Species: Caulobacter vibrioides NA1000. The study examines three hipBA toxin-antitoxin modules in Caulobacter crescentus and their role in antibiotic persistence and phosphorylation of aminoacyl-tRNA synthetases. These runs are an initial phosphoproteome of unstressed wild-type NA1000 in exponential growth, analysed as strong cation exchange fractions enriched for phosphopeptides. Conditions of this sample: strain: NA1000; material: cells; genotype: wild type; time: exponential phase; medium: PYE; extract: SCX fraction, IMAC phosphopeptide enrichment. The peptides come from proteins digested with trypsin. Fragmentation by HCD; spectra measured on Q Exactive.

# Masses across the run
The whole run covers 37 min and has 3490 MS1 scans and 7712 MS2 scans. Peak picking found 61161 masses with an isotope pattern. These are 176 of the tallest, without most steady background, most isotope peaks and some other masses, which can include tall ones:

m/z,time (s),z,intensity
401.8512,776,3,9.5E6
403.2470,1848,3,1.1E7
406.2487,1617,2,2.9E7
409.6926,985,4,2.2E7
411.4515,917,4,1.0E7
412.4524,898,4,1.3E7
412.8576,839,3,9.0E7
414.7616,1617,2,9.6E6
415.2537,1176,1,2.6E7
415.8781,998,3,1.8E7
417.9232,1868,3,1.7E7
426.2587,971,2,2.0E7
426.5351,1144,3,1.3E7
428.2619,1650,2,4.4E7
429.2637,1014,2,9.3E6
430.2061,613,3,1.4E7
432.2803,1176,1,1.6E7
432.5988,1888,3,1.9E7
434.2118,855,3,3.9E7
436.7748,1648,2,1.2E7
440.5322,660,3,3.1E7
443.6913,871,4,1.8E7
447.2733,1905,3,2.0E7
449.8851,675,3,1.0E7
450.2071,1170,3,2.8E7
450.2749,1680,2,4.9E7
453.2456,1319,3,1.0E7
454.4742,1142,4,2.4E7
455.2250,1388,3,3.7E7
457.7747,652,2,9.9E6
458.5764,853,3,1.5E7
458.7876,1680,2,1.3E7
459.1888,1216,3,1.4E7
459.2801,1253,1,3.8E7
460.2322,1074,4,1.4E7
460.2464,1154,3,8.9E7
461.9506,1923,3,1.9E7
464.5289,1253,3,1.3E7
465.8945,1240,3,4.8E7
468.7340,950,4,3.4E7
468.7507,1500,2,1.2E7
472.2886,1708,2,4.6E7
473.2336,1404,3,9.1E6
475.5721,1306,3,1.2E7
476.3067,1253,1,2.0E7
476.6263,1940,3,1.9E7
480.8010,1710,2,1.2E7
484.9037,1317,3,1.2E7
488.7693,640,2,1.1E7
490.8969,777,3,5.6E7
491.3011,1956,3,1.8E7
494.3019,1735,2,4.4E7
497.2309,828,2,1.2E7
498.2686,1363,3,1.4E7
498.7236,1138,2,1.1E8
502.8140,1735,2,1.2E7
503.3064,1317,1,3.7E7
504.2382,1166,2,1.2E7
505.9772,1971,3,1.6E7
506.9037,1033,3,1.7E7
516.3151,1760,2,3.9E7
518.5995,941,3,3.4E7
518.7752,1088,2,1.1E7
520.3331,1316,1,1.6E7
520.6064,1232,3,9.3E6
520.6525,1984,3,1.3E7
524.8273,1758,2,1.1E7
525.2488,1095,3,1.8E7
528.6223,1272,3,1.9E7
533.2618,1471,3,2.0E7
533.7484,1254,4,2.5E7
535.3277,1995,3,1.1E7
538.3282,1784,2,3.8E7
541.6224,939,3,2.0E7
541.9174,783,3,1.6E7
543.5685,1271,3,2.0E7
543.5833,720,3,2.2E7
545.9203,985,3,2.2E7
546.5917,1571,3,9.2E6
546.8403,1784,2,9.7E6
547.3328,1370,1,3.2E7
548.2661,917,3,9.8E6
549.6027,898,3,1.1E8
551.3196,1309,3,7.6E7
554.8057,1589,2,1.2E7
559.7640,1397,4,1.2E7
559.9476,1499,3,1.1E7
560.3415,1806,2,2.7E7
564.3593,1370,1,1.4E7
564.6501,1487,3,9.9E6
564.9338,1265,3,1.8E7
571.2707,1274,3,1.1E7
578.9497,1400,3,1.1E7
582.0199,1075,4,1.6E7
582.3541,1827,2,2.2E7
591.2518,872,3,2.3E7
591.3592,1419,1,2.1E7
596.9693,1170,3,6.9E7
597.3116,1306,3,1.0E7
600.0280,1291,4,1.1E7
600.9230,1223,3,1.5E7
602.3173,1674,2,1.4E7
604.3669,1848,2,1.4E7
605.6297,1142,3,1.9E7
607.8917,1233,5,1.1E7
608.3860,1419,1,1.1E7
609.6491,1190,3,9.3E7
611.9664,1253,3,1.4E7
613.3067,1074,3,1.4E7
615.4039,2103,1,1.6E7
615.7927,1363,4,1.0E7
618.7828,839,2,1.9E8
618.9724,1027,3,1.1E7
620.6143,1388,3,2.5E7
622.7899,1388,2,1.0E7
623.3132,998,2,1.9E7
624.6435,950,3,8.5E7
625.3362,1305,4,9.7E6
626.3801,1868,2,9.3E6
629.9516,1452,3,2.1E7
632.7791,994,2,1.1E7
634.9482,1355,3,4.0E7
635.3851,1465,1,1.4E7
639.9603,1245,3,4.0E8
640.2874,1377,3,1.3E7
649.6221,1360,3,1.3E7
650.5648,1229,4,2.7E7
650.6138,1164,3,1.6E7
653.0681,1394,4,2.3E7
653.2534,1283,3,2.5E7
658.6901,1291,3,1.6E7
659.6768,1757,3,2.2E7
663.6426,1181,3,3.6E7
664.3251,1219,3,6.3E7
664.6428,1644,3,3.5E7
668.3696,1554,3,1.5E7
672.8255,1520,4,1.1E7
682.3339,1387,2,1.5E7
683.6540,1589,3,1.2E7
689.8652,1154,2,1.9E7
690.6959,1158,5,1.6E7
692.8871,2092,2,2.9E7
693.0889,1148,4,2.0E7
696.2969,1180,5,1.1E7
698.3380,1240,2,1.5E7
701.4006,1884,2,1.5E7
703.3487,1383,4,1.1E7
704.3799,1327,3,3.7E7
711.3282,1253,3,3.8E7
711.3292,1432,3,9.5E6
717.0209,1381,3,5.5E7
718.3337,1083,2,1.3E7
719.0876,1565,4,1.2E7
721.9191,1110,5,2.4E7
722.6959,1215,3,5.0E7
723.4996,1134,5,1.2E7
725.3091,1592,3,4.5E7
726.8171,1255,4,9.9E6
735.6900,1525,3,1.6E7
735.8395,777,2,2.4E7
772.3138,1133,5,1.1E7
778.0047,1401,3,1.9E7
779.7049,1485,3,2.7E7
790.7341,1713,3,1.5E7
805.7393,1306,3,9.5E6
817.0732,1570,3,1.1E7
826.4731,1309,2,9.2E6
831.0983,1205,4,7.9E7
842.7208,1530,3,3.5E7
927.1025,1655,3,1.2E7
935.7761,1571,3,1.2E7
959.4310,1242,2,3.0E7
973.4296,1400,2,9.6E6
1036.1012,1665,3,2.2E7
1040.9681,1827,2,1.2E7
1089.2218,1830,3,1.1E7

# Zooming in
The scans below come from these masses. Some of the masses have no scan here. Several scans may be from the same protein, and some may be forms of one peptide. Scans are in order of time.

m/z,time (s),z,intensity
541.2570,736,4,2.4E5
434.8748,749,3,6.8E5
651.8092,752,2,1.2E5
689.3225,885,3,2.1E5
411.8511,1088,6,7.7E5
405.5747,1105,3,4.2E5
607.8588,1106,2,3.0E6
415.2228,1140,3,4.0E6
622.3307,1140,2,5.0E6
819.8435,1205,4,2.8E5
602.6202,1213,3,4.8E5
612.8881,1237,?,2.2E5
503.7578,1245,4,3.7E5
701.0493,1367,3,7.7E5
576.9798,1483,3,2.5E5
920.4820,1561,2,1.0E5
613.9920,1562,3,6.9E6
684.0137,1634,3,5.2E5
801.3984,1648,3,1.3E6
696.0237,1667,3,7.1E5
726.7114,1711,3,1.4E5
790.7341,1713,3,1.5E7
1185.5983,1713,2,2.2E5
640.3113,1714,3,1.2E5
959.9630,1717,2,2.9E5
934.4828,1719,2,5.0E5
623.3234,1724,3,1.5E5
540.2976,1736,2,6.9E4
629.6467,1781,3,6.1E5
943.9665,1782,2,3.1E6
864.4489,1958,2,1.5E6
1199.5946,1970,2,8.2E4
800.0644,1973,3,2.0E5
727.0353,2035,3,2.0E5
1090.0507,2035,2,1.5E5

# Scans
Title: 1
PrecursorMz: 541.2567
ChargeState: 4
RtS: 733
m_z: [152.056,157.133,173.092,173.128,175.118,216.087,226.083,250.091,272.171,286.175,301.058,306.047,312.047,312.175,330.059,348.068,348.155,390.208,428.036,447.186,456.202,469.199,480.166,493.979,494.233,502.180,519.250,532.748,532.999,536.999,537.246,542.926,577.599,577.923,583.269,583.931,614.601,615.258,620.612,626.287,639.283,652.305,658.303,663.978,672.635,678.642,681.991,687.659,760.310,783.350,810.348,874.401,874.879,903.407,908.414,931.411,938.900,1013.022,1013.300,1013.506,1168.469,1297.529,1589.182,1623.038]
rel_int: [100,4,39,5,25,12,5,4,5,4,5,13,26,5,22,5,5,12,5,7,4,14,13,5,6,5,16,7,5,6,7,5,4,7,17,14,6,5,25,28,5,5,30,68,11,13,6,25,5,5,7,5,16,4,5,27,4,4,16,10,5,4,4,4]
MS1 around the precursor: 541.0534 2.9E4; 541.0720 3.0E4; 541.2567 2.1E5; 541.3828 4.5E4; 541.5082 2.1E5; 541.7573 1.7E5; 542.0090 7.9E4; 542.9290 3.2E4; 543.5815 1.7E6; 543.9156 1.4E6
Identified fragments: -
Possible sequences: no peptide assigned

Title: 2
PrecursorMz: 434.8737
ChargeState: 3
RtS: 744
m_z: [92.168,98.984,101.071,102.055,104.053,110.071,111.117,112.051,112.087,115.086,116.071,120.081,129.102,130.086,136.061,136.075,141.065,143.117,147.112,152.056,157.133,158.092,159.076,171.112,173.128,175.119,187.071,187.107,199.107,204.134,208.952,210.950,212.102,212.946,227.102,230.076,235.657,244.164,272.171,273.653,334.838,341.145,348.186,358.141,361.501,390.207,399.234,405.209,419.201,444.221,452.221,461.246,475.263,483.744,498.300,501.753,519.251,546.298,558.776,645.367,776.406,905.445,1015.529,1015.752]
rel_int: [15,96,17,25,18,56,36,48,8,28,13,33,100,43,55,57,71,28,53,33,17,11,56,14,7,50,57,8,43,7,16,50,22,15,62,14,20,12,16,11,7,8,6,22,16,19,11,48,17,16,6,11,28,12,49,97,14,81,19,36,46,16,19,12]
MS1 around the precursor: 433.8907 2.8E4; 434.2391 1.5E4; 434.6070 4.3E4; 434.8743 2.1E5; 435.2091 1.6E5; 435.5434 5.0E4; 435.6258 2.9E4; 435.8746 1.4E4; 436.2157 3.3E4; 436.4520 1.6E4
Identified fragments: y1 (147.112); y4 (475.263); y5 (546.298); y5^2+ (273.653); y6 (645.367); y7 (776.406); y8 (905.445); y9^2+ (501.753); y9^3+ (334.838); y10^2+ (558.776); b2 (187.071); y1-18 (129.102); y1-17 (130.086); y8-18^2+ (444.221); a2 (159.076); int NPE (341.145); int PEM (358.141); imm. E (102.055); imm. M (104.053); imm. R-17 (112.087)
Possible sequences: {"ADNPEMVAGRDK": "very high, 99%"}
From: UDP-N-acetylmuramate--L-alanine ligase (murC, B8H086)

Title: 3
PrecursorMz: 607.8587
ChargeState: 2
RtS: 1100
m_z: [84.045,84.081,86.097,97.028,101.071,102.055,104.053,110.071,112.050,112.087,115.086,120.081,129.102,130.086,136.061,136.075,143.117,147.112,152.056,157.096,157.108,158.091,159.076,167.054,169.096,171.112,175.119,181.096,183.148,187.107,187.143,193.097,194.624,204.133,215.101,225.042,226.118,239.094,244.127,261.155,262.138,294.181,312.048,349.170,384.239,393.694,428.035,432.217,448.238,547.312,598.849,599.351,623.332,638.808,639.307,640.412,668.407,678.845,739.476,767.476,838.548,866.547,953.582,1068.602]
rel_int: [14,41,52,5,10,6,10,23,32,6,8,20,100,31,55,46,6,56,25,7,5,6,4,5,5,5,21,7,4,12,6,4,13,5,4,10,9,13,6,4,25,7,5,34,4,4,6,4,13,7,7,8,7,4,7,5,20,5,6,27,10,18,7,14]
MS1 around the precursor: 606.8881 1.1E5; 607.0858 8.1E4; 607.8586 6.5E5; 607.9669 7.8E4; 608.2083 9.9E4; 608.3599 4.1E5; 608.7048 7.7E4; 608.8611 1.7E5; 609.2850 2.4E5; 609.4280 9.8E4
Identified fragments: y1 (147.112); y2 (262.138); y3 (349.170); y4 (448.238); y5 (547.312); b6 (668.407); b7 (767.476); b7^2+ (384.239); b8 (866.547); b9 (953.582); b10 (1068.602); y1-18 (129.102); y1-17 (130.086); y2-18 (244.127); a6 (640.412); a7 (739.476); a8 (838.548); prec-18^2+ (598.849); imm. E-18 (84.045); imm. K-17 (84.081); imm. L/I (86.097); imm. E (102.055); imm. R-17 (112.087); prec-18^2+ 13C (599.351)
Possible sequences: {"RILEGVVVSDK": "very high, 99%"}
From: Small ribosomal subunit protein uS17 (rpsQ, B8H4E3)

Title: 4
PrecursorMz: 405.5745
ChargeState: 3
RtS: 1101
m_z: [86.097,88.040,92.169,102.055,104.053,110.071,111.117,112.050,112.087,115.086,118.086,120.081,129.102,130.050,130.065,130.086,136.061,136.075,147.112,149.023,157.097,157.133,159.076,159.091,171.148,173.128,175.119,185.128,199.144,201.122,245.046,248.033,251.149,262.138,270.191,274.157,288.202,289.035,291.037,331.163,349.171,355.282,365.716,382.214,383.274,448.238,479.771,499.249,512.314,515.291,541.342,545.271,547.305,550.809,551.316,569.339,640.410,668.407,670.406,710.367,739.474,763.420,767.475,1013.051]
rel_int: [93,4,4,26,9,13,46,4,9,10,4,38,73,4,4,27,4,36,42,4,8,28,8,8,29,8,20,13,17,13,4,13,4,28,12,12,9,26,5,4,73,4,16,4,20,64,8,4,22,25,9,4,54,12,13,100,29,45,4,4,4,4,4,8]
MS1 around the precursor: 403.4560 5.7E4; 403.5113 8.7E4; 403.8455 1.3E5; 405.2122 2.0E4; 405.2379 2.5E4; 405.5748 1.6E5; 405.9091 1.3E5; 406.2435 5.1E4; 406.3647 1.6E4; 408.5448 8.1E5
The same neutral mass as scan 3, at another charge and at about the same time. The peaks in common include that scan's b6, b7, y1, y2, y3, y4 and y5.
Identified fragments: y1 (147.112); y2 (262.138); y3 (349.171); y4 (448.238); y5 (547.305); y5^2+ (274.157); b2 (270.191); b3 (383.274); b4 (512.314); b5 (569.339); b6 (668.407); b7 (767.475); y1-18 (129.102); y1-17 (130.086); y3-18 (331.163); a3 (355.282); a5 (541.342); a6 (640.410); a7 (739.474); int GV (157.097); int VV-28 (171.148); int VV (199.144); imm. L/I (86.097); imm. D (88.040); imm. E (102.055); imm. R-17 (112.087)
Possible sequences: {"RILEGVVVSDK": "very high, 99%"}
From: Small ribosomal subunit protein uS17 (rpsQ, B8H4E3)

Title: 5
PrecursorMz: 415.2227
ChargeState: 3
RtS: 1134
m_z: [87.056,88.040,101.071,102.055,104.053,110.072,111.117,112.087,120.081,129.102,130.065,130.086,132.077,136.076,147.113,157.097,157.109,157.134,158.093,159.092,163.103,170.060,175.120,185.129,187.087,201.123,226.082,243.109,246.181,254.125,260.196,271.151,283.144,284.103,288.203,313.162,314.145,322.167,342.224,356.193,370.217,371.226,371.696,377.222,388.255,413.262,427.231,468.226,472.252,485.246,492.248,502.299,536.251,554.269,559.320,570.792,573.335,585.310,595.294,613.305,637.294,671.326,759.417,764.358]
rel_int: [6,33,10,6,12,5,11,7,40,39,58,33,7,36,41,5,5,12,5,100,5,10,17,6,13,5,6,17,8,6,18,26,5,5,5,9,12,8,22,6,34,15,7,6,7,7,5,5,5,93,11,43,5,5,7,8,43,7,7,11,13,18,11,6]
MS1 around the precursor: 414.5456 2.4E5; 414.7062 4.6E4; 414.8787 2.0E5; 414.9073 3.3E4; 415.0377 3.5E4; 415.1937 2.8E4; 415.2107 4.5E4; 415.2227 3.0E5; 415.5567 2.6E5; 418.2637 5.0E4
Identified fragments: y1 (147.113); y2 (260.196); y3 (388.255); y4 (502.299); y5 (573.335); y6 (759.417); b2 (271.151); b3 (370.217); b4 (485.246); b5 (671.326); y1-18 (129.102); y1-17 (130.086); y3-17 (371.226); y6-17^2+ (371.696); b2-17 (254.125); a3 (342.224); int NQ (243.109); int ANQ (314.145); int NQL (356.193); int ANQL (427.231); imm. N (87.056); imm. D (88.040); imm. Q (101.071); imm. R-17 (112.087); imm. W (159.092)
Possible sequences: {"RNVDWANQLK": "very high, 99%"}
From: TraB superfamily protein (CCNA_02312, A0A0H3CA42)

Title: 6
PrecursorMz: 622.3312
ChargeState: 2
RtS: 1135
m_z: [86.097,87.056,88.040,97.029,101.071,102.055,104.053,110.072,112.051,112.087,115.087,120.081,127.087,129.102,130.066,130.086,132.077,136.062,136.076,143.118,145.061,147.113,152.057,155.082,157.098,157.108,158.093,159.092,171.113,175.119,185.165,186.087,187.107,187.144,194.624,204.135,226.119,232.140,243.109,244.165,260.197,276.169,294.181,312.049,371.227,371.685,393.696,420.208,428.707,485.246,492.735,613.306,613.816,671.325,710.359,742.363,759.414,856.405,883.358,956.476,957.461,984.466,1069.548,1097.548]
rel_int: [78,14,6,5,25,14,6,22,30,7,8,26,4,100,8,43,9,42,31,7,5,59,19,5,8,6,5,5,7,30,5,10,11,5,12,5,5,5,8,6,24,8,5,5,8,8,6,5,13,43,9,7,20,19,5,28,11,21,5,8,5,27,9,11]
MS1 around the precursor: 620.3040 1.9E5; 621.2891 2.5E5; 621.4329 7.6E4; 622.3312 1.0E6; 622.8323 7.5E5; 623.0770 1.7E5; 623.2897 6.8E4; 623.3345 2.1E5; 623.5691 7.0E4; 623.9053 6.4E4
The same neutral mass as scan 5, at another charge and at about the same time. Recurring here: scan 5's b4, b5, y1, y2 and y6.
Identified fragments: y1 (147.113); y2 (260.197); y6 (759.414); b4 (485.246); b5 (671.325); b6 (742.363); b6^2+ (371.685); b7 (856.405); b7^2+ (428.707); b8 (984.466); b8^2+ (492.735); b9 (1097.548); y1-18 (129.102); y1-17 (130.086); y3-17 (371.227); y8-17 (956.476); y9-18 (1069.548); prec-17^2+ (613.816); int AN-28 (158.093); int AN (186.087); int NQ (243.109); imm. L/I (86.097); imm. N (87.056); imm. D (88.040); imm. Q (101.071); imm. R-17 (112.087); imm. W (159.092)
Possible sequences: {"RNVDWANQLK": "very high, 99%"}
From: TraB superfamily protein (CCNA_02312, A0A0H3CA42)

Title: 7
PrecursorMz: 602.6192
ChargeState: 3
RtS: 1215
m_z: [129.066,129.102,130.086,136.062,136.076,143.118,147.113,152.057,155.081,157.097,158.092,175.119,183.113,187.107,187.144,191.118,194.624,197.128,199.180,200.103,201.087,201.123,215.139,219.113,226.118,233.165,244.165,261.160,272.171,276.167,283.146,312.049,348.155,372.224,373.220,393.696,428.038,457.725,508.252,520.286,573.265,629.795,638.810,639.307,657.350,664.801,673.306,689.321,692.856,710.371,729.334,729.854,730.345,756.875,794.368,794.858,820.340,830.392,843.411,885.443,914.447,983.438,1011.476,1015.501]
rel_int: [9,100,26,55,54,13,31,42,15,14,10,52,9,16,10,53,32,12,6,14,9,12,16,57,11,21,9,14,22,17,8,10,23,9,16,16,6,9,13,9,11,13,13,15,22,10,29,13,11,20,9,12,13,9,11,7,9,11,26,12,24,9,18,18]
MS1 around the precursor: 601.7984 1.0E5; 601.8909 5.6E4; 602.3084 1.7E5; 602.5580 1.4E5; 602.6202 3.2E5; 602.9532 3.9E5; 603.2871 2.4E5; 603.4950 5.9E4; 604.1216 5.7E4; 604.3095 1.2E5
Identified fragments: y1 (175.119); y2 (272.171); y3 (373.220); y4 (520.286); y5 (657.350); y6^2+ (393.696); y7 (843.411); y8 (914.447); y8^2+ (457.725); y9 (1015.501); y9^2+ (508.252); y11^2+ (629.795); y12^2+ (673.306); y13^2+ (729.854); y14^2+ (794.368); b2 (219.113); b3 (348.155); y1-17 (158.092); y12-17^2+ (664.801); a2 (191.118)
Possible sequences: {"FAELSNETAGEHFTPR": "very high, 99%"}
From: site-specific DNA-methyltransferase (adenine-specific) (CCNA_00656, A0A0H3C6A9)

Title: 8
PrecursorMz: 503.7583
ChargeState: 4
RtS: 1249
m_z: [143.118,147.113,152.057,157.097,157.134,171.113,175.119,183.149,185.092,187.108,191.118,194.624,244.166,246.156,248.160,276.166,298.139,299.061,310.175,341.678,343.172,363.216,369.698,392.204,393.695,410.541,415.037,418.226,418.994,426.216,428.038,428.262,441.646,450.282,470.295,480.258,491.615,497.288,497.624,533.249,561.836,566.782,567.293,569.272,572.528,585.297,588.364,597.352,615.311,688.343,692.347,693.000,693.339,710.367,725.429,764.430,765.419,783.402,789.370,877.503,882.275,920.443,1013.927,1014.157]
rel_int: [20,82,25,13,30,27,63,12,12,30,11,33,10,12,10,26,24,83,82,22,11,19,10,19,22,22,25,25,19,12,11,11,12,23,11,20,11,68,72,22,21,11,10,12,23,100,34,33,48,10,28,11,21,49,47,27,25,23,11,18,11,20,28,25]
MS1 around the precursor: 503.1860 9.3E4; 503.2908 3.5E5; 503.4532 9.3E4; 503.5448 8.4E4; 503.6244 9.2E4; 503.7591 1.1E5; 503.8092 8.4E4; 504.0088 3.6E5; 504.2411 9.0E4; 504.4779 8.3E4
Identified fragments: y1 (147.113); y2 (310.175); y10^2+ (566.782); y11^2+ (615.311); y11^3+ (410.541); b3 (343.172); b5 (585.297); b6^2+ (341.678); b7 (783.402); b7^2+ (392.204); b5-18 (567.293)
Possible sequences: {"ADRIEPTPDGTAHILDYK": "high, 90%"}
From: ATP-dependent nuclease subunit B AddB (addB, A0A0H3CC48)

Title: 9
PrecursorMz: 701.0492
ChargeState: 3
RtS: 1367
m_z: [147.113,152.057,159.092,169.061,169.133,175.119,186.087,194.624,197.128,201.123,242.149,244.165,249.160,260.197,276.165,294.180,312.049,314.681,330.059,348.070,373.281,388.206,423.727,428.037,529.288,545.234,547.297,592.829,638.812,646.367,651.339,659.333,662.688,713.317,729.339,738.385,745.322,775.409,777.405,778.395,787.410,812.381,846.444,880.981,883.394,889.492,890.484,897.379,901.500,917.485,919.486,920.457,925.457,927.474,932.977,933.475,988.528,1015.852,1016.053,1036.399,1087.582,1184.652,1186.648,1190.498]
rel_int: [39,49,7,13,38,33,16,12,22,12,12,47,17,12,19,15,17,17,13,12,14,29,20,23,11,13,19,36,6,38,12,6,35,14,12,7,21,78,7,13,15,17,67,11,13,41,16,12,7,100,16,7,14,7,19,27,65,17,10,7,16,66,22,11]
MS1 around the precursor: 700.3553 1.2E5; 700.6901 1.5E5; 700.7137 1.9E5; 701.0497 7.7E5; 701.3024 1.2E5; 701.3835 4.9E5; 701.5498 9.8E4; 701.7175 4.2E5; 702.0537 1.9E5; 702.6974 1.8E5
Identified fragments: y1 (147.113); y2 (260.197); y3 (373.281); y8 (901.500); y9 (988.528); y11 (1184.652); y11^2+ (592.829); b5 (547.297); b6 (646.367); b7 (775.409); b7^2+ (388.206); b8 (846.444); b8^2+ (423.727); b9 (917.485); b5-18 (529.288); b6-18^2+ (314.681); a9 (889.492); int PV-28 (169.133); int PV (197.128); int TV (201.123)
Possible sequences: {"RAFATVEAAPVSDDQAVILK": "very high, 99%"}
From: Two-component response regulator FixJ (fixJ, A0A0H3C6K9)

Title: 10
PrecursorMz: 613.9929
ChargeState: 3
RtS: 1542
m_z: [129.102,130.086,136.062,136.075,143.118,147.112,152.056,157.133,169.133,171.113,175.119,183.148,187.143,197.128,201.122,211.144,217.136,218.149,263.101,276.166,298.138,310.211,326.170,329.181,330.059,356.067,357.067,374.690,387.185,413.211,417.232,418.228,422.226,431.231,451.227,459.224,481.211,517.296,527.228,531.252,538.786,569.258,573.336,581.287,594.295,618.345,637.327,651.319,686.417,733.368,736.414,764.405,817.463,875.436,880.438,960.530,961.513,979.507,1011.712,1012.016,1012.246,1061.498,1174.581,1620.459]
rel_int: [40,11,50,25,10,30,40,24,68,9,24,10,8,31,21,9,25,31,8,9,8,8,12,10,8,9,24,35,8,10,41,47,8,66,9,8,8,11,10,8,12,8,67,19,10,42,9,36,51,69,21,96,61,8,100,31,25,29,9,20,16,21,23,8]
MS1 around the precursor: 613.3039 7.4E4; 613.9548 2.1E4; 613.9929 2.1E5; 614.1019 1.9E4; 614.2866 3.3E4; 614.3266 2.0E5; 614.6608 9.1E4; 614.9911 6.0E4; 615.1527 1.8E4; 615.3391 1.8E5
Identified fragments: y1 (147.112); y2 (218.149); y4 (418.228); y5 (517.296); y6 (618.345); y7 (733.368); y8 (880.438); y9 (979.507); y10^2+ (538.786); b5 (481.211); b6 (594.295); b7 (651.319); b8 (764.405); b9^2+ (431.231); b10 (960.530); y1-18 (129.102); y1-17 (130.086); y2-17 (201.122); y3-18 (329.181); b9-18^2+ (422.226); int IG-28 (143.118); int PV-28 (169.133); int IG (171.113); int LP-28 (183.148); int PV (197.128); int LP (211.144); int FD (263.101); int LPV (310.211); int DTVA (387.185); int PVFD (459.224)
Possible sequences: {"GGQTHIGLPVFDTVAEAK": "very high, 99%"}
From: Succinate--CoA ligase [ADP-forming] subunit alpha (sucD, A0A0H3C3C4)

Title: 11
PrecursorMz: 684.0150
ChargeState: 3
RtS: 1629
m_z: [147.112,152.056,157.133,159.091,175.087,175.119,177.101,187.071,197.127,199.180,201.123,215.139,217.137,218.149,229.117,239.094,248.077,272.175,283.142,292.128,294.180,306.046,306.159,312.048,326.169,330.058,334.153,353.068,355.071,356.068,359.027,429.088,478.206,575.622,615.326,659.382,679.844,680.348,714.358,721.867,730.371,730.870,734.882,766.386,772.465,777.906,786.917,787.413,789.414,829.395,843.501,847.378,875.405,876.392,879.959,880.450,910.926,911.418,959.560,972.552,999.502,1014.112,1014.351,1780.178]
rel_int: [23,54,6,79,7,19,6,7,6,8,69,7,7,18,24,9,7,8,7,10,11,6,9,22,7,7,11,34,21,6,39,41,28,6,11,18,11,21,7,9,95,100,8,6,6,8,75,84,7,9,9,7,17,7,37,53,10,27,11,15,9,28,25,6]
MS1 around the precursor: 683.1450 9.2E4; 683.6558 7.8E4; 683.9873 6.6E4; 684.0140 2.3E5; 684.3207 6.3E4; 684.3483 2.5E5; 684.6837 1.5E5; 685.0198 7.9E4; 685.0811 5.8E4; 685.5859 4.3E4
Identified fragments: y1 (147.112); y2 (218.149); y6 (659.382); y7 (772.465); y8 (843.501); y9 (972.552); y11^2+ (615.326); y12^2+ (679.844); y13^2+ (730.371); y14^2+ (786.917); y15^2+ (879.959); b3 (292.128); b4 (478.206); y2-17 (201.123); y14-18^2+ (777.906); imm. W (159.091); y13^2+ 13C (730.870); y14^2+ 13C (787.413)
Possible sequences: {"SGFWLTEEQEAIREGVAK": "very high, 99%"}
From: Acyl-CoA dehydrogenase (CCNA_02413, A0A0H3CC12)

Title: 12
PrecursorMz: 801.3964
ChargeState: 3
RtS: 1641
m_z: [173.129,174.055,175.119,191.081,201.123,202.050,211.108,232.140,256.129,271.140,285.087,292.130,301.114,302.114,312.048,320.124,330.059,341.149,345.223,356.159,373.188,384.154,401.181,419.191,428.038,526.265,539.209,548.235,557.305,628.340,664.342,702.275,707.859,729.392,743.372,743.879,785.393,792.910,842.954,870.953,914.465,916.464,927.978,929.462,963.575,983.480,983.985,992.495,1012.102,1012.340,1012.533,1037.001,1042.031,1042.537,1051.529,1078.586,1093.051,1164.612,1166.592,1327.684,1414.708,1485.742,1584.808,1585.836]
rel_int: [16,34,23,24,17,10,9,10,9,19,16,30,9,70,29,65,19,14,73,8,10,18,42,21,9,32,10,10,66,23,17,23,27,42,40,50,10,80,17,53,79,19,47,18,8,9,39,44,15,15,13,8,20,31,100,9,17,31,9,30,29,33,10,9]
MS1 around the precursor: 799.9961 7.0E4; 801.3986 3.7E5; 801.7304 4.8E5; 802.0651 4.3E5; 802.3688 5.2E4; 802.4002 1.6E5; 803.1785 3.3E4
Identified fragments: y1 (175.119); y2 (232.140); y3 (345.223); y5 (557.305); y6 (628.340); y7 (729.392); y9 (914.465); y10 (1051.529); y10^2+ (526.265); y11 (1164.612); y12 (1327.684); y12^2+ (664.342); y13 (1414.708); y13^2+ (707.859); y14 (1485.742); y14^2+ (743.372); y15 (1584.808); y15^2+ (792.910); y17^2+ (870.953); y18^2+ (927.978); y19^2+ (992.495); y20^2+ (1042.031); b2 (320.124); b3 (419.191); b4 (548.235); y19-17^2+ (983.985); b2-18 (302.114); b3-18 (401.181); b6-17 (702.275); a1 (191.081); a2 (292.130); int TV-28 (173.129); int TV (201.123); int NGV (271.140); int ENG (301.114); y14^2+ 13C (743.879); y20^2+ 13C (1042.537)
Possible sequences: {"W[Dioxidation]TVENGVVASYIHNATAPDLGR": "high, 90%"}
From: Elongation factor Ts (tsf, B8GWS2)

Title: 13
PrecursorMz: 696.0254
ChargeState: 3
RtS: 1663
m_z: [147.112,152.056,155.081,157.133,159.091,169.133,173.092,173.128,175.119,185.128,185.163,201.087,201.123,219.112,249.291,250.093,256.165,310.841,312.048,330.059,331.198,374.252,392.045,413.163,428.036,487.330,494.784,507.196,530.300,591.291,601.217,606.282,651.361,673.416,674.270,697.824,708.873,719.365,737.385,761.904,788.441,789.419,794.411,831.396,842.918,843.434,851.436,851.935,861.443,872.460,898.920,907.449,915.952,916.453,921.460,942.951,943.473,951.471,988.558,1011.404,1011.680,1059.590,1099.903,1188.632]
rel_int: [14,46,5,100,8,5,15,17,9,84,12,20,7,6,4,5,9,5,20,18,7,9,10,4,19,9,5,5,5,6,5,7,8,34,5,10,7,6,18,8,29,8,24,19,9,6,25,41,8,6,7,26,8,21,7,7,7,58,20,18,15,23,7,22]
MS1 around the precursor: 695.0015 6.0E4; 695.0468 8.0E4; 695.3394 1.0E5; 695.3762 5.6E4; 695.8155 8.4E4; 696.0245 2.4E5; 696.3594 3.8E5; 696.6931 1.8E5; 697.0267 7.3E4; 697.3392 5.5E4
Identified fragments: y1 (147.112); y3 (374.252); y4 (487.330); y5 (673.416); y6 (788.441); y8 (988.558); y8^2+ (494.784); y9 (1059.590); y9^2+ (530.300); y10 (1188.632); y11^2+ (651.361); y12^2+ (708.873); y13^2+ (737.385); y14^2+ (794.411); y15^2+ (851.436); y16^2+ (915.952); y17^2+ (951.471); b2 (185.128); b3 (256.165); y2-17 (201.123); y15-17^2+ (842.918); y16-17^2+ (907.449); y17-17^2+ (942.951); a2 (157.133); int AE-28 (173.092); int AE (201.087); imm. W (159.091); y15^2+ 13C (851.935)
Possible sequences: {"ALAENNGDIEASIDWLRAK": "very high, 99%"}
From: Elongation factor Ts (tsf, B8GWS2)

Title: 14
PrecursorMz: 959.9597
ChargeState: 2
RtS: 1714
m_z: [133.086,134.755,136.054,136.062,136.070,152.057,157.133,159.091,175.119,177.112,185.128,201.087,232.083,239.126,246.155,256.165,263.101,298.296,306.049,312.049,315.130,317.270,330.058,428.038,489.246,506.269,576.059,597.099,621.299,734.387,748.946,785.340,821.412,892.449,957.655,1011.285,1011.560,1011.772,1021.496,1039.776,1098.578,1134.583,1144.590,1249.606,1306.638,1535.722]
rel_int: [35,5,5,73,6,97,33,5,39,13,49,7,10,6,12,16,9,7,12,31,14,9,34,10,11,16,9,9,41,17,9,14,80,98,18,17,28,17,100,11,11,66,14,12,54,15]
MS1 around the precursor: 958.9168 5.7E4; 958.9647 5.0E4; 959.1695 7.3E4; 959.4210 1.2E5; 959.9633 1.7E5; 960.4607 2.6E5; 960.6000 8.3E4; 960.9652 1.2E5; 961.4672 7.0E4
Against scan 13, this peptide measures about 167.15 Da lighter. Shared peaks include that scan's b2 and b3. Moved by the same mass: scan 13's y5 to 506.269 (y3 here), y6 to 621.299 (y4 here), y8 to 821.412 (y6 here), y9 to 892.449 (y7 here), y10 to 1021.496 (y8 here).
Identified fragments: y1 (175.119); y3 (506.269); y4 (621.299); y5 (734.387); y6 (821.412); y7 (892.449); y8 (1021.496); y9 (1134.583); y10 (1249.606); y11 (1306.638); b2 (185.128); b3 (256.165); b8 (785.340); y3-17 (489.246); a2 (157.133); int AE (201.087); int AEN (315.130); imm. W (159.091)
Possible sequences: {"ALAENNGDIEASIDW[Dioxidation]LR": "high, 90%"}
From: Elongation factor Ts (tsf, B8GWS2)

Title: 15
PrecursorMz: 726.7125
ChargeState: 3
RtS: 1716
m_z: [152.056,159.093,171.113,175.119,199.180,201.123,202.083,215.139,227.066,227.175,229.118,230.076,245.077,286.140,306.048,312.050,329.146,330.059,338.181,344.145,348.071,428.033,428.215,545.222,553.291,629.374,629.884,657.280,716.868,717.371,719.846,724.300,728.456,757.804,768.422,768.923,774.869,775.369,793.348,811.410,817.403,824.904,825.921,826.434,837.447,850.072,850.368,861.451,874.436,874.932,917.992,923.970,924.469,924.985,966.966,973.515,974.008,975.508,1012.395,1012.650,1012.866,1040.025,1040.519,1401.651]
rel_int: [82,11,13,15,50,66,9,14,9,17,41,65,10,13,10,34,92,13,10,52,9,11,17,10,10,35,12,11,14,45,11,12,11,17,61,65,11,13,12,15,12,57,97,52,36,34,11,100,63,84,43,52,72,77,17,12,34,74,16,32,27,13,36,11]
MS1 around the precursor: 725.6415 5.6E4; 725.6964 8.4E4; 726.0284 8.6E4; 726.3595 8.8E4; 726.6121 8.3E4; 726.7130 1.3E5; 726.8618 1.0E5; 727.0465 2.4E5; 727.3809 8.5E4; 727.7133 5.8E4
Identified fragments: y1 (175.119); y12^2+ (629.374); y14^2+ (768.422); y16^2+ (861.451); y17^2+ (917.992); y18^2+ (975.508); y19^2+ (1040.025); b2 (229.118); b3 (344.145); a2 (201.123); y14^2+ 13C (768.923)
Possible sequences: {"VEDLADYDAIIVGAPTRFGR": "high, 90%"}
From: NAD(P)H dehydrogenase (quinone) (CCNA_00833, B8H1H5)

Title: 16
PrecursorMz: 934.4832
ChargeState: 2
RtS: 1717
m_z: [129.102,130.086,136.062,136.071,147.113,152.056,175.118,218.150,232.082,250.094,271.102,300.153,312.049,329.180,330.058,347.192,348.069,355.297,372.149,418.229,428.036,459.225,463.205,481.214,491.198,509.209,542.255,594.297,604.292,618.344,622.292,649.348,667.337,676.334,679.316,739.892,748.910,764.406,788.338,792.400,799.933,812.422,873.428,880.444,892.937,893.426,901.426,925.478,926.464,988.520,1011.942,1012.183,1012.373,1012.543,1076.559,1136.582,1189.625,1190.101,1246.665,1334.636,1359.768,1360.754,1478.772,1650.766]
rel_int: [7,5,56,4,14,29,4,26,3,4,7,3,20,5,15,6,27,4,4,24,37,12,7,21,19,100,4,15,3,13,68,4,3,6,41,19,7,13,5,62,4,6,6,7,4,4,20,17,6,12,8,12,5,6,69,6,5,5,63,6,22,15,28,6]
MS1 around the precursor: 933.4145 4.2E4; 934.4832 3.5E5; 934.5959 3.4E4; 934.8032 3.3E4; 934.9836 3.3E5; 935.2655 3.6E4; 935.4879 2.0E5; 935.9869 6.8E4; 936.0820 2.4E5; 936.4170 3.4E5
Against scan 10, the neutral mass is about 27.99 Da heavier. Recurring here: scan 10's y1, y2, y4, y6 and y8. Shifted by that mass: that scan's b5 to 509.209, b6 to 622.292, b7 to 679.316, b8 to 792.400, b10 to 988.520.
Identified fragments: y1 (147.113); y2 (218.150); y3 (347.192); y4 (418.229); y6 (618.344); y8 (880.444); y10 (1076.559); y12 (1246.665); y14^2+ (748.910); b3 (271.102); b4 (372.149); b5 (509.209); b6 (622.292); b7 (679.316); b8 (792.400); b10 (988.520); b13^2+ (676.334); y1-18 (129.102); y1-17 (130.086); y3-18 (329.180); b5-18 (491.198); b13-17 (1334.636); a5 (481.214); a6 (594.297); a8 (764.406); prec-18^2+ (925.478); int VAE (300.153); int PVFD (459.225)
Possible sequences: {"[Formyl]-GGQTHIGLPVFDTVAEAK": "high, 85%", "another sequence or form": "very low, 15%"}
From: Succinate--CoA ligase [ADP-forming] subunit alpha (sucD, A0A0H3C3C4)

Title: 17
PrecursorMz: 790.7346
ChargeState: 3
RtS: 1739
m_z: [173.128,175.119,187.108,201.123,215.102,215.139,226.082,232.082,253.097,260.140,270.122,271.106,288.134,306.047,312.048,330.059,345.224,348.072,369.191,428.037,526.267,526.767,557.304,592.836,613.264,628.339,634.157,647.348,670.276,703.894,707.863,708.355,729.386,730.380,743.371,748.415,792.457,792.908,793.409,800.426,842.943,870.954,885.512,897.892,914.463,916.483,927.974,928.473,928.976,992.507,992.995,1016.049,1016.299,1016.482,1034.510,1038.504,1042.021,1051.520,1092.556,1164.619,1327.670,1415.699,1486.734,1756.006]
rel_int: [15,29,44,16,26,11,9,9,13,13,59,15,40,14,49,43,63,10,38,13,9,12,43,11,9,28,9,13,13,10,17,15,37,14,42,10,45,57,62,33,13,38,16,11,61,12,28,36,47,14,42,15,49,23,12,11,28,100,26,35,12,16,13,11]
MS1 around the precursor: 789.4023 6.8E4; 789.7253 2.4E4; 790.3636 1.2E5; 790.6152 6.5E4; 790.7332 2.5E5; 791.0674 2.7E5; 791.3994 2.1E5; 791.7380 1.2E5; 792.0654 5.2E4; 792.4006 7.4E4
Compared with scan 12, this peptide measures about 31.99 Da lighter. The peaks in common include scan 12's y12, y13^2+, y14^2+, y15^2+, y17^2+, y18^2+, y19^2+ and y20^2+. Moved by the same mass: scan 12's b2 to 288.134.
Identified fragments: y1 (175.119); y3 (345.224); y5 (557.304); y6 (628.339); y7 (729.386); y8 (800.426); y9 (914.463); y10 (1051.520); y10^2+ (526.267); y11 (1164.619); y12 (1327.670); y13^2+ (707.863); y14^2+ (743.371); y15^2+ (792.908); y17^2+ (870.954); y18^2+ (927.974); y19^2+ (992.507); y20^2+ (1042.021); y21^2+ (1092.556); b2 (288.134); y10-17 (1034.510); b2-18 (270.122); b3-18 (369.191); b5-17 (613.264); b6-17 (670.276); a2 (260.140); int TV-28 (173.128); int TV (201.123); y10^2+ 13C (526.767); y15^2+ 13C (793.409); y18^2+ 13C (928.473); y18^2+ 13C2 (928.976)
Possible sequences: {"WTVENGVVASYIHNATAPDLGR": "very high, 99%"}
From: Elongation factor Ts (tsf, B8GWS2)

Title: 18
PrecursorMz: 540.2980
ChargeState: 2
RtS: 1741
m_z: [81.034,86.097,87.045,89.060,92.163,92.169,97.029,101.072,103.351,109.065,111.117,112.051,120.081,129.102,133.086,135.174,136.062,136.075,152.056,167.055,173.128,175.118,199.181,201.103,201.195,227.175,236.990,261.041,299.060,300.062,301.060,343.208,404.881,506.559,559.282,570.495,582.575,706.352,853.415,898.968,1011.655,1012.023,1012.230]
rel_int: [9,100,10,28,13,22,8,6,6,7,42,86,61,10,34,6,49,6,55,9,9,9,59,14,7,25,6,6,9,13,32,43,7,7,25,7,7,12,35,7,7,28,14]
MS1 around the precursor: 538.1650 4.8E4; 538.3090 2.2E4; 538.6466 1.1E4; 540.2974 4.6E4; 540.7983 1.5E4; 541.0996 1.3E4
Identified fragments: y1 (175.118); y3 (343.208); y5 (559.282); y6 (706.352); y7 (853.415); b2 (227.175); a2 (199.181); imm. L/I (86.097); imm. F (120.081)
Possible sequences: {"LLFFTDPAR": "very high, 99%"}
From: Thiamine monophosphate synthase TenI (CCNA_03862, A0A0H3CDD5)

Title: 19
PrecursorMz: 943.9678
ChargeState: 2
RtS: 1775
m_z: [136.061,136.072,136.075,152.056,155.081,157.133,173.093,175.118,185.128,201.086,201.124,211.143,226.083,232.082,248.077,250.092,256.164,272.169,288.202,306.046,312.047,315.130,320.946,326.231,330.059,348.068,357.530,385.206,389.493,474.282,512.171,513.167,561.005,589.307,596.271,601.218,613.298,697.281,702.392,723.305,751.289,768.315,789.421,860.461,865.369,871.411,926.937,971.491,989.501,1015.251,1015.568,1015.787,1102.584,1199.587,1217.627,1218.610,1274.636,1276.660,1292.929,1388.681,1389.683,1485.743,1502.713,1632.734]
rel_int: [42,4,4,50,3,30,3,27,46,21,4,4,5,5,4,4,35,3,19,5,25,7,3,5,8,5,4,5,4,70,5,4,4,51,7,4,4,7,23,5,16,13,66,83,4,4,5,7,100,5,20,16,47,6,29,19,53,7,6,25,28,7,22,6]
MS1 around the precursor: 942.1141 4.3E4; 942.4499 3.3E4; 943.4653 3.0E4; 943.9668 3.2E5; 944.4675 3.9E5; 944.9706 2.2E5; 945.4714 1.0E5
Relative to scan 14, the neutral mass is about 31.98 Da lighter. Shared peaks include scan 14's b2, b3 and y1. Shifted by that mass: that scan's y3 to 474.282, y4 to 589.307, y5 to 702.392, y6 to 789.421, y7 to 860.461.
Identified fragments: y1 (175.118); y2 (288.202); y3 (474.282); y4 (589.307); y5 (702.392); y6 (789.421); y7 (860.461); y8 (989.501); y9 (1102.584); y11 (1274.636); y12 (1388.681); y13 (1502.713); b2 (185.128); b3 (256.164); b4 (385.206); b6 (613.298); y8-18 (971.491); b6-17 (596.271); b8-17 (768.315); a2 (157.133); int AE-28 (173.093); int AE (201.086); int SI (201.124); int AEN (315.130); y12 13C (1389.683)
Possible sequences: {"ALAENNGDIEASIDWLR": "very high, 99%"}
From: Elongation factor Ts (tsf, B8GWS2)

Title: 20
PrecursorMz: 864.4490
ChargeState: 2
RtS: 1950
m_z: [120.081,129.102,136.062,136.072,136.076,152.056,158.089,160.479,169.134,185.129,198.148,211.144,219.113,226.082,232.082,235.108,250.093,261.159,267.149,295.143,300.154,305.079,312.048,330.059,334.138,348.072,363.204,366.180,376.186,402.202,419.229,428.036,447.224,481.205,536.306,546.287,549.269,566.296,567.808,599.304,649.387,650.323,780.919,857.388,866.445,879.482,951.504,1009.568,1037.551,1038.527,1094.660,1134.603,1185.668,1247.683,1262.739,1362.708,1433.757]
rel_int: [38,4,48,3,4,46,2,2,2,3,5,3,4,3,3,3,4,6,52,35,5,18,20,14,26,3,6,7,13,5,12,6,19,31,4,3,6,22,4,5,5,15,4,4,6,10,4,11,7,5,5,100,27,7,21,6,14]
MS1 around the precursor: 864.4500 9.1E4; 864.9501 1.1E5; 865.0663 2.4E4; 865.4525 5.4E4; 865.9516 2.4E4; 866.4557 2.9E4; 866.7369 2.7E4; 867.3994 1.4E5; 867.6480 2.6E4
Identified fragments: y4 (536.306); y5 (649.387); y7 (879.482); y9 (1037.551); y10 (1134.603); y10^2+ (567.808); y11 (1247.683); y12 (1362.708); y13 (1433.757); b2 (295.143); b3 (366.180); b4 (481.205); y1-18 (129.102); a2 (267.149); int LP (211.144); int FA (219.113); int FL (261.159); int ADL (300.154); int FAD (334.138); int FADL (447.224); int PSATEI (599.304); imm. F (120.081)
Possible sequences: {"FFADLPSATEIEFLK": "very high, 99%"}
From: TraB superfamily protein (CCNA_02312, A0A0H3CA42)

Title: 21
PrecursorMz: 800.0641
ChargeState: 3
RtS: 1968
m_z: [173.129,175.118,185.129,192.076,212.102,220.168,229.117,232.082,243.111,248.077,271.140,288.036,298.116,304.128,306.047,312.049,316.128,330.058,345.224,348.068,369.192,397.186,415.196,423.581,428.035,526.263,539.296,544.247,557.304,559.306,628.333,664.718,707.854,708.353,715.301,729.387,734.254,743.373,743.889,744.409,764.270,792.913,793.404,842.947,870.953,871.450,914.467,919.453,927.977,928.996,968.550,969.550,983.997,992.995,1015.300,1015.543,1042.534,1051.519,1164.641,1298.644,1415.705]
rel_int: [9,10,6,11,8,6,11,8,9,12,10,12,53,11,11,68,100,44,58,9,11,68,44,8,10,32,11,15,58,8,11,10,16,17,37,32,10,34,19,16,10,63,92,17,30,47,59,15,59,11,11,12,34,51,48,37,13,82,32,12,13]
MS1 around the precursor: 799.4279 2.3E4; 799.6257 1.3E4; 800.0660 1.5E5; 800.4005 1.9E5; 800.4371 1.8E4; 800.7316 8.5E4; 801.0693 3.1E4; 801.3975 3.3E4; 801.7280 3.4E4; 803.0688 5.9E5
Against scan 17, this peptide measures about 27.99 Da heavier. Recurring here: scan 17's y9, y10, y10^2+, y13^2+, y14^2+, y15^2+, y17^2+ and y18^2+. Shifted by that mass: scan 17's b2 to 316.128.
Identified fragments: y1 (175.118); y3 (345.224); y5 (557.304); y6 (628.333); y7 (729.387); y9 (914.467); y10 (1051.519); y10^2+ (526.263); y13^2+ (707.854); y14^2+ (743.373); y15^2+ (792.913); y17^2+ (870.953); y18^2+ (927.977); b2 (316.128); b3 (415.196); b4 (544.247); b6 (715.301); y5-18 (539.296); y18-17^2+ (919.453); b2-18 (298.116); b3-18 (397.186); int VE (229.117); int NGV (271.140); y13^2+ 13C (708.353); y17^2+ 13C (871.450)
Possible sequences: {"[Formyl]-WTVENGVVASYIHNATAPDLGR": "high, 90%"}
From: Elongation factor Ts (tsf, B8GWS2)

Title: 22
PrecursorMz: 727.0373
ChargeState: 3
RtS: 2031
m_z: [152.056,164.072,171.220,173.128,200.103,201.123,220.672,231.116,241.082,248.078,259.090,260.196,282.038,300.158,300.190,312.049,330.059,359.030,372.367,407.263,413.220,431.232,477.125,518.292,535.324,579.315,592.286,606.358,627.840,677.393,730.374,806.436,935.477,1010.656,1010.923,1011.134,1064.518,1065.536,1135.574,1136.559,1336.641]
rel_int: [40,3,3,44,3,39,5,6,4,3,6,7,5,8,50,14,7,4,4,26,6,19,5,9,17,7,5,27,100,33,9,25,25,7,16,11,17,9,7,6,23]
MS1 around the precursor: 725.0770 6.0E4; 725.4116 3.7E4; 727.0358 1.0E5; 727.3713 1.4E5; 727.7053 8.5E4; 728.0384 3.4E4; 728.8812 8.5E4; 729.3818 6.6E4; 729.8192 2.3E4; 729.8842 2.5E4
Identified fragments: y2 (260.196); y3 (407.263); y4 (535.324); y5 (606.358); y6 (677.393); y7 (806.436); y8 (935.477); y9 (1064.518); y10 (1135.574); y13 (1336.641); b2 (201.123); b3 (300.190); b4 (431.232); b7 (730.374); y4-17 (518.292); b4-18 (413.220); a2 (173.128); int AQ (200.103); int VM (231.116); int EE-18 (241.082); int EE (259.090)
Possible sequences: {"SIVMIGEIGGSAEEEAAQFLK": "very high, 99%"}
From: Succinate--CoA ligase [ADP-forming] subunit alpha (sucD, A0A0H3C3C4)

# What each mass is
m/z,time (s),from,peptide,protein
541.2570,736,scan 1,no label,-
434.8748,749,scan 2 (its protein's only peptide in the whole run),ADNPEMVAGRDK,murC (rests on one peptide)
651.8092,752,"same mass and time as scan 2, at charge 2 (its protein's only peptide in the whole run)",ADNPEMVAGRDK,murC (rests on one peptide)
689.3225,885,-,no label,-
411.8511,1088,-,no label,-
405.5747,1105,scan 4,RILEGVVVSDK,rpsQ
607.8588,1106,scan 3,RILEGVVVSDK,rpsQ
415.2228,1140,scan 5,RNVDWANQLK,TraB superfamily protein (A0A0H3CA42)
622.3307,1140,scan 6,RNVDWANQLK,TraB superfamily protein (A0A0H3CA42)
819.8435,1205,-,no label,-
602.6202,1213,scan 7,FAELSNETAGEHFTPR,site-specific DNA-methyltransferase (adenine-specific) (A0A0H3C6A9)
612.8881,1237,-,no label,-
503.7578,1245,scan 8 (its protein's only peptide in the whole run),ADRIEPTPDGTAHILDYK,addB (rests on one peptide)
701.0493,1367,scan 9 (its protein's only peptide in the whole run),RAFATVEAAPVSDDQAVILK,fixJ (rests on one peptide)
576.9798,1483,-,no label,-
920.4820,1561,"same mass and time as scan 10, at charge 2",GGQTHIGLPVFDTVAEAK,sucD
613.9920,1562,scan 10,GGQTHIGLPVFDTVAEAK,sucD
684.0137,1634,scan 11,SGFWLTEEQEAIREGVAK,Acyl-CoA dehydrogenase (A0A0H3CC12)
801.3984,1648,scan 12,W[Dioxidation]TVENGVVASYIHNATAPDLGR,tsf
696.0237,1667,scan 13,ALAENNGDIEASIDWLRAK,tsf
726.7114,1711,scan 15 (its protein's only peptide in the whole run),VEDLADYDAIIVGAPTRFGR,CCNA_00833 (rests on one peptide)
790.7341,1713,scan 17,WTVENGVVASYIHNATAPDLGR,tsf
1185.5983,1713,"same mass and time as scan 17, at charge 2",WTVENGVVASYIHNATAPDLGR,tsf
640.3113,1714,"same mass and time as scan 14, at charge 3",ALAENNGDIEASIDW[Dioxidation]LR,tsf
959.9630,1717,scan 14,ALAENNGDIEASIDW[Dioxidation]LR,tsf
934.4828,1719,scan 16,[Formyl]-GGQTHIGLPVFDTVAEAK,sucD
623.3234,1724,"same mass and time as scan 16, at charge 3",[Formyl]-GGQTHIGLPVFDTVAEAK,sucD
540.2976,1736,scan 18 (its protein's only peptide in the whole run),LLFFTDPAR,Thiamine monophosphate synthase TenI (A0A0H3CDD5) (rests on one peptide)
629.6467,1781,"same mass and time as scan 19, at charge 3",ALAENNGDIEASIDWLR,tsf
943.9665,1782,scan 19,ALAENNGDIEASIDWLR,tsf
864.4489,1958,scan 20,FFADLPSATEIEFLK,TraB superfamily protein (A0A0H3CA42)
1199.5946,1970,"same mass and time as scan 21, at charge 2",[Formyl]-WTVENGVVASYIHNATAPDLGR,tsf
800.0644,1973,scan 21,[Formyl]-WTVENGVVASYIHNATAPDLGR,tsf
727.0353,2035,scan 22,SIVMIGEIGGSAEEEAAQFLK,sucD
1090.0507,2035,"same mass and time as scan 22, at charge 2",SIVMIGEIGGSAEEEAAQFLK,sucD

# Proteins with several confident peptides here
- Scans 5, 6 and 20: 2 peptides of TraB superfamily protein (CCNA_02312, A0A0H3CA42). These scans cover residues 183-197 and 248-257 of its 296 residues.
- Scans 10, 16 and 22: 2 peptides of Succinate--CoA ligase [ADP-forming] subunit alpha (sucD, A0A0H3C3C4). These scans cover residues 44-61 and 203-223 of its 294 residues.
- Scans 12, 13, 14, 17, 19 and 21: 3 peptides of Elongation factor Ts (tsf, B8GWS2). These scans cover residues 26-44 and 148-169 of its 312 residues.